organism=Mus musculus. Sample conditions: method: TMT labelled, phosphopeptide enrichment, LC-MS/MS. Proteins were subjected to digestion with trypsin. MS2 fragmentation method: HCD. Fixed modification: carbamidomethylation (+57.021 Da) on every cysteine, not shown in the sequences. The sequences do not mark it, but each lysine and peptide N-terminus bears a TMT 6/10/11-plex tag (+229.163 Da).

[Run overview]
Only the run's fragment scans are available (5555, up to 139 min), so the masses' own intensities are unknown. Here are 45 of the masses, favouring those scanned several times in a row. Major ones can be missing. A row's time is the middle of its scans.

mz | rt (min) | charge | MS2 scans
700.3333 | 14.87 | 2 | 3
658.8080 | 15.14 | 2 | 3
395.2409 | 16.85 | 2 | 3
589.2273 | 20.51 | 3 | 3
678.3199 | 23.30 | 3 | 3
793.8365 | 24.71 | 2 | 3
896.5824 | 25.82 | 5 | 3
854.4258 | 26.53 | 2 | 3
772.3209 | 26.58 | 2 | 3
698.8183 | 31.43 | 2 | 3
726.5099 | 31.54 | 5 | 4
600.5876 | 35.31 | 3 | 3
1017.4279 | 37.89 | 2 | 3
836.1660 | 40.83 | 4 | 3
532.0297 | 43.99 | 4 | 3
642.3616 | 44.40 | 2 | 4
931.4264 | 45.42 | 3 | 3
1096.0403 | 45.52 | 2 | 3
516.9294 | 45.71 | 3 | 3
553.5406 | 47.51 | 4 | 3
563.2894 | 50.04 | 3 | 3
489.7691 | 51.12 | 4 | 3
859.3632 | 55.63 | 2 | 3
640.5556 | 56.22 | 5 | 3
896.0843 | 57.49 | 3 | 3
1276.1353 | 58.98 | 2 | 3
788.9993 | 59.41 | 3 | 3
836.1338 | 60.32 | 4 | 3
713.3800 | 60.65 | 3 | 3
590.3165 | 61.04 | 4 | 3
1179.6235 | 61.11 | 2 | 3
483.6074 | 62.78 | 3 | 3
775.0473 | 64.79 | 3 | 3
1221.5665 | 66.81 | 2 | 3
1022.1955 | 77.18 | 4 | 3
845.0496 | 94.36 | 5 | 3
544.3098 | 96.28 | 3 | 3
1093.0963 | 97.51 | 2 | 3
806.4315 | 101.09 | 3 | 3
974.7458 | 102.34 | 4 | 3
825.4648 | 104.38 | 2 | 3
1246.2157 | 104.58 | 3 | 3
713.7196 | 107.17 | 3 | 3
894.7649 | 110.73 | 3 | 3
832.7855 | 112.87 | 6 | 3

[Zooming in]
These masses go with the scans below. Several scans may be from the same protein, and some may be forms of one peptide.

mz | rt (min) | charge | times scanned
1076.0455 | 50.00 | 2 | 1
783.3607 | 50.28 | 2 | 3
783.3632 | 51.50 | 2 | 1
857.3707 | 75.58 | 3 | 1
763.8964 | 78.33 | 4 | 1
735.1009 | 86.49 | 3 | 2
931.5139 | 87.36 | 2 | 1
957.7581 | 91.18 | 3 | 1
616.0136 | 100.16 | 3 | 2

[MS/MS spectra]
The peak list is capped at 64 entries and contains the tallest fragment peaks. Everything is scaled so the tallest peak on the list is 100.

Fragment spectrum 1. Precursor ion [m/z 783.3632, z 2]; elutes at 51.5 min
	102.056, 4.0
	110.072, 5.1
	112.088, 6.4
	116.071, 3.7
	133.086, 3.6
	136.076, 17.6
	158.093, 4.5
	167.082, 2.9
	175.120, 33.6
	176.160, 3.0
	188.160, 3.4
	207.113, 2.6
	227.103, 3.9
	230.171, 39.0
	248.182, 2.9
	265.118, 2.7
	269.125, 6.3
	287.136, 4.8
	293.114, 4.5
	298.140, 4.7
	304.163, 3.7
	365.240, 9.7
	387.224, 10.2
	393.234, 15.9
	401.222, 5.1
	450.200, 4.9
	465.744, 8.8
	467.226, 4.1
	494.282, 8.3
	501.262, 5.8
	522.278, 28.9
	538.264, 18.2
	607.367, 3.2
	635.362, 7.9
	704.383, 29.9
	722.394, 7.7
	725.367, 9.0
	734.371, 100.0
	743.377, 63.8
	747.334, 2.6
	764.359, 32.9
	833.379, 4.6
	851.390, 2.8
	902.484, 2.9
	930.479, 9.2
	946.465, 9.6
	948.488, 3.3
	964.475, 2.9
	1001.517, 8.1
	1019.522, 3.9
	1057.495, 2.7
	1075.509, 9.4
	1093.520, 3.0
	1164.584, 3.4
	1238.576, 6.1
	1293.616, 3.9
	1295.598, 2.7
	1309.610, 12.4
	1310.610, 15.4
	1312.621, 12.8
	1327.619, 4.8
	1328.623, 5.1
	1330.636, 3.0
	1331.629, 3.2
Peak labels: 175.120 -> y1 +R; 304.163 -> y2 +E; 467.226 -> y3 +Y; 538.264 -> y4 +A; 764.359 -> y6 +PE; 393.234 -> b1 +Y; 522.278 -> b2 +E; 635.362 -> b3 +I; 158.093 -> y1-NH3; 287.136 -> y2-NH3; 450.200 -> y3-NH3; 747.334 -> y6-NH3; 833.379 -> y7-H3PO4; 946.465 -> y8-H3PO4; 1075.509 -> y9-H3PO4; 704.383 -> b4-H3PO4; 930.479 -> b6-H3PO4; 1001.517 -> b7-H3PO4; 1164.584 -> b8-H3PO4; 1293.616 -> b9-H3PO4; 365.240 -> a1; 494.282 -> a2; 607.367 -> a3; 734.371 -> precursor-H3PO4^2; 227.103 -> PE internal; 265.118 -> YE-CO internal; 293.114 -> YE internal; 298.140 -> PEA internal; 102.056 -> imm(E); 112.088 -> imm(R-NH3); 136.076 -> imm(Y); 230.171 -> whole tag
What it could be:
#1 YEIS[Phospho]PEAYER 99%
From: Tubulin-folding cofactor B (Tbcb, Q9D1E6)

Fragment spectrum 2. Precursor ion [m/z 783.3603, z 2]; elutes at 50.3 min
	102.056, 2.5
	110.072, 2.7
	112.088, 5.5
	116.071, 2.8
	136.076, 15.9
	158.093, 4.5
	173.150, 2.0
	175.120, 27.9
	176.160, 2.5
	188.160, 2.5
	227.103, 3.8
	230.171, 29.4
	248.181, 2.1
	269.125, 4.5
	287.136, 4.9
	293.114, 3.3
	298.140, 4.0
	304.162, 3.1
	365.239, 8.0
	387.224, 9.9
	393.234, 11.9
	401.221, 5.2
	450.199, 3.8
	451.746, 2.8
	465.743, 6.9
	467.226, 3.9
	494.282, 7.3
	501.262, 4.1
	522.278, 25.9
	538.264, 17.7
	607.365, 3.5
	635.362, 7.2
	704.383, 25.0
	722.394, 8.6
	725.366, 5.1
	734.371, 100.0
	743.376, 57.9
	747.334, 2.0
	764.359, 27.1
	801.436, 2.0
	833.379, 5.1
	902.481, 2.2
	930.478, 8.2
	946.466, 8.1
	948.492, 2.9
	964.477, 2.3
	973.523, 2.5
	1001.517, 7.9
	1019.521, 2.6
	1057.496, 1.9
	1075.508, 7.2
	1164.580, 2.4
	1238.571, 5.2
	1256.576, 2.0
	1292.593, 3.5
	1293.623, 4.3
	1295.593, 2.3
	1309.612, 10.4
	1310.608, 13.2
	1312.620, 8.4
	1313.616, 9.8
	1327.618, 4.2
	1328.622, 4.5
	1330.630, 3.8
The same precursor as scan 1. Shared peaks include scan 1's b1, b2, b3, y1, y2, y3, y4 and y6.
Peak labels: 175.120 -> y1 +R; 304.162 -> y2 +E; 467.226 -> y3 +Y; 538.264 -> y4 +A; 764.359 -> y6 +PE; 393.234 -> b1 +Y; 522.278 -> b2 +E; 635.362 -> b3 +I; 158.093 -> y1-NH3; 287.136 -> y2-NH3; 450.199 -> y3-NH3; 747.334 -> y6-NH3; 833.379 -> y7-H3PO4; 946.466 -> y8-H3PO4; 1075.508 -> y9-H3PO4; 704.383 -> b4-H3PO4; 801.436 -> b5-H3PO4; 930.478 -> b6-H3PO4; 1001.517 -> b7-H3PO4; 1164.580 -> b8-H3PO4; 1293.623 -> b9-H3PO4; 365.239 -> a1; 494.282 -> a2; 607.365 -> a3; 734.371 -> precursor-H3PO4^2; 227.103 -> PE internal; 293.114 -> YE internal; 298.140 -> PEA internal; 102.056 -> imm(E); 112.088 -> imm(R-NH3); 136.076 -> imm(Y); 230.171 -> whole tag
What it could be:
#1 YEIS[Phospho]PEAYER 99%
From: Tubulin-folding cofactor B (Tbcb, Q9D1E6)

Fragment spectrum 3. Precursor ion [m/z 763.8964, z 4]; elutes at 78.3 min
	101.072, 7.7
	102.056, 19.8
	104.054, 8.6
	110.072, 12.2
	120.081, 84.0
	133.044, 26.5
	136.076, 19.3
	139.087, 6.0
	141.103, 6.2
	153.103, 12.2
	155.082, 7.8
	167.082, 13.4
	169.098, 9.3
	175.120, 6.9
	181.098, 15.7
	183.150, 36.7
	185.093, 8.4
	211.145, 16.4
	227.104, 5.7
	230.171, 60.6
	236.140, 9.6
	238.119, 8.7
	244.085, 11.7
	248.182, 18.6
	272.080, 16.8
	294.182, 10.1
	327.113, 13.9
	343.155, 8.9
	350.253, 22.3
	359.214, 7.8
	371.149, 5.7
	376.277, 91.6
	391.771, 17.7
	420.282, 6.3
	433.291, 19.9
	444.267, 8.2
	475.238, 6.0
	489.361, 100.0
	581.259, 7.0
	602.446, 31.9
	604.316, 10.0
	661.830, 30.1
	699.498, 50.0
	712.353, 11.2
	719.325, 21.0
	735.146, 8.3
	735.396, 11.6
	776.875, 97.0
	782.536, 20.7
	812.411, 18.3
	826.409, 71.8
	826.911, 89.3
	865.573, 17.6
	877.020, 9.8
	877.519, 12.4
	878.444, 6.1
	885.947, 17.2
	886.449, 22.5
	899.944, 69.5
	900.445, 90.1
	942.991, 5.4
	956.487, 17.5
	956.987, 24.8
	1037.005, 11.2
Peak labels: 376.277 -> y1 +K; 489.361 -> y2 +L; 602.446 -> y3 +L; 699.498 -> y4 +P; 350.253 -> y4^2; 359.214 -> b1 +E; 719.325 -> b4 +MND; 604.316 -> b6^2 +MK; 661.830 -> b7^2 +D; 712.353 -> b8^2 +T; 776.875 -> b9^2 +E; 826.409 -> b10^2 +V; 899.944 -> b11^2 +F; 956.487 -> b12^2 +I; 782.536 -> y5-H3PO4; 391.771 -> y5-H3PO4^2; 183.150 -> PL-CO internal; 211.145 -> PL internal; 102.056 -> imm(E); 104.054 -> imm(M); 120.081 -> imm(F); 133.044 -> imm(C(cam)); 230.171 -> whole tag; 826.911 -> b10^2 M+1; 900.445 -> b11^2 M+1; 956.987 -> b12^2 M+1
What it could be:
#1 EMNDMKDTEVFICTT[Phospho]PLLK 99%
From: 5'(3')-deoxyribonucleotidase, cytosolic type (Nt5c, Q9JM14)

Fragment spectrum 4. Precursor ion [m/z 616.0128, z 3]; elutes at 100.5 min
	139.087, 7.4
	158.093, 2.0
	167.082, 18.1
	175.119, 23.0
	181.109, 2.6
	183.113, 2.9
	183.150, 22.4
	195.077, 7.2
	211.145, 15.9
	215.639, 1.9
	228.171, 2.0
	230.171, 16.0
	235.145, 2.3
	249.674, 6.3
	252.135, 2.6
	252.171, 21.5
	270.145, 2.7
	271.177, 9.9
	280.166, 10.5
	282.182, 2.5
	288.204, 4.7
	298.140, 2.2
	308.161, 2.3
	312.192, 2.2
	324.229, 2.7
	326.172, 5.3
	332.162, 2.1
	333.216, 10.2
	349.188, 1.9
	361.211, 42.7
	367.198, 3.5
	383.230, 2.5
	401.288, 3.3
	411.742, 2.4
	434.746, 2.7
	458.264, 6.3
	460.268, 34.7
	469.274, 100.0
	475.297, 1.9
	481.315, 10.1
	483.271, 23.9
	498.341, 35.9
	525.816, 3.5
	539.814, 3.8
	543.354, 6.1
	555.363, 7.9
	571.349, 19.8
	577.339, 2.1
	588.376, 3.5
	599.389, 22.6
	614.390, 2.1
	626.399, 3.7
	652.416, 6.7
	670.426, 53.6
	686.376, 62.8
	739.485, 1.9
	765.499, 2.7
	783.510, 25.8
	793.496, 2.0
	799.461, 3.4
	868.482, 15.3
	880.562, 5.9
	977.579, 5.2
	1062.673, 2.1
Peak labels: 175.119 -> y1 +R; 288.204 -> y2 +I; 401.288 -> y3 +I; 498.341 -> y4 +P; 249.674 -> y4^2; 599.389 -> y5 +T; 670.426 -> y6 +A; 783.510 -> y7 +L; 880.562 -> y8 +P; 361.211 -> b1 +M; 458.264 -> b2 +P; 571.349 -> b3 +L; 686.376 -> b4 +D; 799.461 -> b5 +L; 158.093 -> y1-NH3; 271.177 -> y2-NH3; 481.315 -> y4-NH3; 652.416 -> y6-H2O; 765.499 -> y7-H2O; 475.297 -> y9-H3PO4^2; 1062.673 -> y10-H3PO4; 868.482 -> b6-H3PO4; 333.216 -> a1; 543.354 -> a3; 183.150 -> PL-CO internal; 211.145 -> PL internal; 252.135 -> ATP-H2O internal; 270.145 -> ATP internal; 282.182 -> PLA internal; 312.192 -> TPI internal; 324.229 -> PII internal; 326.172 -> PLD internal; 383.230 -> PLAT internal; 230.171 -> whole tag
What it could be:
#1 MPLDLS[Phospho]PLATPIIR 99%
From: Cyclic AMP-dependent transcription factor ATF-2 (Atf2, P16951)

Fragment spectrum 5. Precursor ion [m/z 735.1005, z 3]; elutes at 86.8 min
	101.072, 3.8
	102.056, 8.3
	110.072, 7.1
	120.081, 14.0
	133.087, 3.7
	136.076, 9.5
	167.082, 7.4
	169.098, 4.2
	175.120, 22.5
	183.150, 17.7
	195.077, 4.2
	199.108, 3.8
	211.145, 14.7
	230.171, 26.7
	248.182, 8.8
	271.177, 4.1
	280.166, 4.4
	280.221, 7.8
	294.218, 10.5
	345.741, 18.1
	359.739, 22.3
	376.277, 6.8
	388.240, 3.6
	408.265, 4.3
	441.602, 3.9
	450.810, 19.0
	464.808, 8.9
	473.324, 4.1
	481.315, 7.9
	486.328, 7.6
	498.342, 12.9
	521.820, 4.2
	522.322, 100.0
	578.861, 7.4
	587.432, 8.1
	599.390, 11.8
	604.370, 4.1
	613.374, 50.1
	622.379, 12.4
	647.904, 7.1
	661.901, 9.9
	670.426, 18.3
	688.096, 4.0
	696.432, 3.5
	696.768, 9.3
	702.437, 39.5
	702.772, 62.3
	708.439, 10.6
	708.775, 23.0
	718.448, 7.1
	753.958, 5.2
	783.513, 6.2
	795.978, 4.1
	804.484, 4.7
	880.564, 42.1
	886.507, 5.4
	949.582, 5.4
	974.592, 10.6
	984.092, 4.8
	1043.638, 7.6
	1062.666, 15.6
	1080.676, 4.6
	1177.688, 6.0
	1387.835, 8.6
Against scan 4, this peptide measures about 357.26 Da heavier. Recurring here: that scan's y1, y4, y5, y6, y7 and y8. Moved by the same mass: that scan's b4 to 1043.638 (b5 here).
Peak labels: 175.120 -> y1 +R; 498.342 -> y4 +PII; 599.390 -> y5 +T; 670.426 -> y6 +A; 783.513 -> y7 +L; 880.564 -> y8 +P; 587.432 -> b1 +K; 294.218 -> b1^2; 359.739 -> b2^2 +M; 408.265 -> b3^2 +P; 464.808 -> b4^2 +L; 1043.638 -> b5 +D; 522.322 -> b5^2; 578.861 -> b6^2 +L; 271.177 -> y2-NH3; 481.315 -> y4-NH3; 949.582 -> y9-H3PO4; 1062.666 -> y10-H3PO4; 1177.688 -> y11-H3PO4; 1387.835 -> y13-H3PO4; 613.374 -> b7-H3PO4^2; 661.901 -> b8-H3PO4^2; 718.448 -> b9-H3PO4^2; 753.958 -> b10-H3PO4^2; 804.484 -> b11-H3PO4^2; 702.437 -> precursor-H3PO4^3; 183.150 -> PL-CO internal; 199.108 -> TP internal; 211.145 -> PL internal; 230.171 -> whole tag; 702.772 -> precursor-H3PO4^3 M+1
What it could be:
#1 KMPLDLS[Phospho]PLATPIIR 99%
From: Cyclic AMP-dependent transcription factor ATF-2 (Atf2, P16951)

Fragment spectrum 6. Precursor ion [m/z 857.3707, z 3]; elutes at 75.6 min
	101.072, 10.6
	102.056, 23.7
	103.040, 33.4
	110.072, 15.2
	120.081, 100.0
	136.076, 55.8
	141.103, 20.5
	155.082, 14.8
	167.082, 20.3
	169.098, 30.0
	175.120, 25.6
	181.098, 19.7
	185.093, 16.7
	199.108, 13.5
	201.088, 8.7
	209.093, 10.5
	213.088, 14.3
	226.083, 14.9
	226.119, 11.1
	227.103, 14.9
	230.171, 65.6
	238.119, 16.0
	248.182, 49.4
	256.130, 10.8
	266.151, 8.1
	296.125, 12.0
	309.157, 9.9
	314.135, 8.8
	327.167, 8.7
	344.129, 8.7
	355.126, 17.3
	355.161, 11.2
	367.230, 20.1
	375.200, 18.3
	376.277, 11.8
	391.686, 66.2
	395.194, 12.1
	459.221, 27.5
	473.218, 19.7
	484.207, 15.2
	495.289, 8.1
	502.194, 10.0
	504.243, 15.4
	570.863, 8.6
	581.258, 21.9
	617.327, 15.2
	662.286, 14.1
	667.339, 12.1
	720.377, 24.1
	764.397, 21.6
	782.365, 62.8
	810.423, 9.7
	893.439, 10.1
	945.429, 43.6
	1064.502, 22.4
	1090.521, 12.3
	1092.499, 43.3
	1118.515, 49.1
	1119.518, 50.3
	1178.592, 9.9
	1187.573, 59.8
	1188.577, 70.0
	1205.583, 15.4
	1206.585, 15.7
Peak labels: 175.120 -> y1 +R; 375.200 -> y3 +AE; 504.243 -> y4 +E; 617.327 -> y5 +L; 764.397 -> y6 +F; 893.439 -> y7 +E; 367.230 -> b1 +H; 495.289 -> b3 +GA; 667.339 -> b5 +GD; 782.365 -> b6 +D; 391.686 -> b6^2; 1090.521 -> y9-H3PO4; 1187.573 -> y10-H3PO4; 101.072 -> imm(Q); 102.056 -> imm(E); 110.072 -> imm(H); 120.081 -> imm(F); 136.076 -> imm(Y); 230.171 -> whole tag; 1188.577 -> y10-H3PO4 M+1
What it could be:
#1 HGAGDDY[Phospho]FIPS[Phospho]QEFLEAER 99%
From: SPARC-like protein 1 (Sparcl1, P70663)

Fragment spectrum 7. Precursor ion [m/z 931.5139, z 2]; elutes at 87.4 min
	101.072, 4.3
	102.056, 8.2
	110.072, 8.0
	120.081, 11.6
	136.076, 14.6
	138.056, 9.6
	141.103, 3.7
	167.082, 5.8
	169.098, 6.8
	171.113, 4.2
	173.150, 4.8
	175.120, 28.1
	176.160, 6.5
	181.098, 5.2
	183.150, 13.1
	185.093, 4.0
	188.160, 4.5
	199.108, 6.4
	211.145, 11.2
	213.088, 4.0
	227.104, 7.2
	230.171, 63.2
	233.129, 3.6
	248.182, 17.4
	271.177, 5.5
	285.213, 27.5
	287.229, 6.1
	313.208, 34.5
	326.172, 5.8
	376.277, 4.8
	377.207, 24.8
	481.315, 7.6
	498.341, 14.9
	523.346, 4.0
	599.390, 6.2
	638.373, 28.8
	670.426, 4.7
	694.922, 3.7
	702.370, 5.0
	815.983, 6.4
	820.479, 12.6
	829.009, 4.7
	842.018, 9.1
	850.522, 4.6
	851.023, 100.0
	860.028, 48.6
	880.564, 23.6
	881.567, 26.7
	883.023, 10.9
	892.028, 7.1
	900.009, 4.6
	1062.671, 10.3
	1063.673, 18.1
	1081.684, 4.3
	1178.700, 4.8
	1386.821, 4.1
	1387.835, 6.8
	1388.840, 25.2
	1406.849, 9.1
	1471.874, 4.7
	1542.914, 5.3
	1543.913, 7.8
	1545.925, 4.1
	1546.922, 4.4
Against scan 4, this peptide measures about 16.00 Da heavier. Shared peaks include scan 4's y1, y4, y5, y6 and y8. Shifted by that mass: that scan's b1 to 377.207, b4 to 702.370.
Peak labels: 175.120 -> y1 +R; 498.341 -> y4 +PII; 599.390 -> y5 +T; 670.426 -> y6 +A; 880.564 -> y8 +PL; 377.207 -> b1 +M[Oxidation]; 702.370 -> b4 +PLD; 271.177 -> y2-NH3; 481.315 -> y4-NH3; 1062.671 -> y10-H3PO4; 1387.835 -> y13-H3PO4; 523.346 -> b3-CH4SO; 638.373 -> b4-CH4SO; 230.171 -> whole tag
What it could be:
#1 M[Oxidation]PLDLS[Phospho]PLATPIIR 99%
From: Cyclic AMP-dependent transcription factor ATF-2 (Atf2, P16951)

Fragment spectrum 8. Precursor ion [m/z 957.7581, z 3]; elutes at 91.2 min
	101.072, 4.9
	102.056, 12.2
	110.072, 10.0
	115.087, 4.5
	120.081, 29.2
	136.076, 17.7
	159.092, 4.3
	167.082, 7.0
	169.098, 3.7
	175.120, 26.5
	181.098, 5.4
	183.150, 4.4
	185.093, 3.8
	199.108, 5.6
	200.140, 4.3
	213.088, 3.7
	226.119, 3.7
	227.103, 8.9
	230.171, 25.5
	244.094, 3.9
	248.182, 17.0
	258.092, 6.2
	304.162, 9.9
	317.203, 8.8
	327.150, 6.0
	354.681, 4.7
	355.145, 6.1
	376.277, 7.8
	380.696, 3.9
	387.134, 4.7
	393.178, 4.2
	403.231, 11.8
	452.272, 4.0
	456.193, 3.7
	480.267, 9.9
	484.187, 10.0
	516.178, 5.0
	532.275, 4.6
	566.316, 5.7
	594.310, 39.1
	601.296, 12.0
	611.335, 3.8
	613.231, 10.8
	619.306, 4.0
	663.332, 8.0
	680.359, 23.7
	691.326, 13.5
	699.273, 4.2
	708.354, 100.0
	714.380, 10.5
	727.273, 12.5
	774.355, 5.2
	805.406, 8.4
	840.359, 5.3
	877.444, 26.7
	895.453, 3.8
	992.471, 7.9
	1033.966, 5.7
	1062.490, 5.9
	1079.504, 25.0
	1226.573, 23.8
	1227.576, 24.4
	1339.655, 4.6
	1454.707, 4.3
Peak labels: 175.120 -> y1 +R; 304.162 -> y2 +E; 403.231 -> y3 +V; 532.275 -> y4 +E; 699.273 -> y5 +S[Phospho]; 317.203 -> b1 +S; 480.267 -> b2 +Y; 594.310 -> b3 +N; 708.354 -> b4 +N; 805.406 -> b5 +P; 1062.490 -> b7 +PC; 601.296 -> y5-H3PO4; 714.380 -> y6-H3PO4; 877.444 -> y7-H3PO4; 992.471 -> y8-H3PO4; 1079.504 -> y9-H3PO4; 1226.573 -> y10-H3PO4; 1339.655 -> y11-H3PO4; 691.326 -> b4-NH3; 452.272 -> a2; 566.316 -> a3; 680.359 -> a4; 244.094 -> EN internal; 258.092 -> PC internal; 355.145 -> PPC internal; 387.134 -> PCE internal; 484.187 -> PPCE internal; 516.178 -> PCEE internal; 613.231 -> PPCEE internal; 727.273 -> PPCEEN internal; 102.056 -> imm(E); 120.081 -> imm(F); 136.076 -> imm(Y); 230.171 -> whole tag; 1227.576 -> y10-H3PO4 M+1
What it could be:
#1 SYNNPPCEENLFSDYIS[Phospho]EVER 99%
From: Glutamate receptor ionotropic, NMDA 2B (Grin2b, Q01097)

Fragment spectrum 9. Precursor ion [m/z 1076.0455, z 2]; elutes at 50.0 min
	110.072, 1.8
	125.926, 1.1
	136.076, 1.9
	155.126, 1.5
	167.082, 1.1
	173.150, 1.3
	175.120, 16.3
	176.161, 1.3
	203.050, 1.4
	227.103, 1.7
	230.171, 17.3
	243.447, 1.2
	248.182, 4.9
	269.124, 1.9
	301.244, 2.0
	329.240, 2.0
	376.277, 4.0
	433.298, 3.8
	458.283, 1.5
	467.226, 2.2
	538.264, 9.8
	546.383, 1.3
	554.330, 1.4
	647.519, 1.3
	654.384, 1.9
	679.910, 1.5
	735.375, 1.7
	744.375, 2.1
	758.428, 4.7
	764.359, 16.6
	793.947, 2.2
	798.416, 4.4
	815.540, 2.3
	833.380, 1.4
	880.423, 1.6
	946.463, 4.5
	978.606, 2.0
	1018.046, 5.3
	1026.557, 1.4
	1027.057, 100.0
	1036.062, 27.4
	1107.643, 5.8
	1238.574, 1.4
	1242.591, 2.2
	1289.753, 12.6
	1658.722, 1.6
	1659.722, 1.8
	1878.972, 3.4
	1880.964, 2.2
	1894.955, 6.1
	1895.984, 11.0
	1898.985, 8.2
Against scan 1, the neutral mass is about 585.36 Da heavier. Recurring here: scan 1's y1, y3, y4 and y6. Moved by the same mass: scan 1's b1 to 978.606 (b4 here), b2 to 1107.643 (b5 here).
Peak labels: 175.120 -> y1 +R; 467.226 -> y3 +YE; 538.264 -> y4 +A; 764.359 -> y6 +PE; 329.240 -> b1 +V; 458.283 -> b2 +E; 815.540 -> b3 +K; 978.606 -> b4 +Y; 1107.643 -> b5 +E; 833.380 -> y7-H3PO4; 946.463 -> y8-H3PO4; 1238.574 -> y10-H3PO4; 1289.753 -> b7-H3PO4; 758.428 -> b9-H3PO4^2; 798.416 -> b9-H2O^2; 793.947 -> b10-H3PO4^2; 301.244 -> a1; 1027.057 -> precursor-H3PO4^2; 227.103 -> PE internal; 136.076 -> imm(Y); 230.171 -> whole tag
What it could be:
#1 VEKYEIS[Phospho]PEAYER 99%
From: Tubulin-folding cofactor B (Tbcb, Q9D1E6)

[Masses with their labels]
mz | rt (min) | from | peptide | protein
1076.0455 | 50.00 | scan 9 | VEKYEIS[Phospho]PEAYER | Tbcb
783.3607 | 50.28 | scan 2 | YEIS[Phospho]PEAYER | Tbcb
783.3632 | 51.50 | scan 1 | YEIS[Phospho]PEAYER | Tbcb
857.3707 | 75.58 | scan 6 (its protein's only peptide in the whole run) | HGAGDDY[Phospho]FIPS[Phospho]QEFLEAER | Sparcl1 (rests on one peptide)
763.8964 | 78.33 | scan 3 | EMNDMKDTEVFICTT[Phospho]PLLK | Nt5c
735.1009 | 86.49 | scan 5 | KMPLDLS[Phospho]PLATPIIR | Atf2
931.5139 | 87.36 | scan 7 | M[Oxidation]PLDLS[Phospho]PLATPIIR | Atf2
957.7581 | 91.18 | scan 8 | SYNNPPCEENLFSDYIS[Phospho]EVER | Grin2b
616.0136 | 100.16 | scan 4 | MPLDLS[Phospho]PLATPIIR | Atf2

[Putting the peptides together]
- Scans 1, 2 and 9: 2 peptides of Tubulin-folding cofactor B (Tbcb, Q9D1E6). These scans cover residues 104-116 of its 244 residues.
- Scans 4, 5 and 7: 2 peptides of Cyclic AMP-dependent transcription factor ATF-2 (Atf2, P16951). These scans cover residues 88-102 of its 487 residues.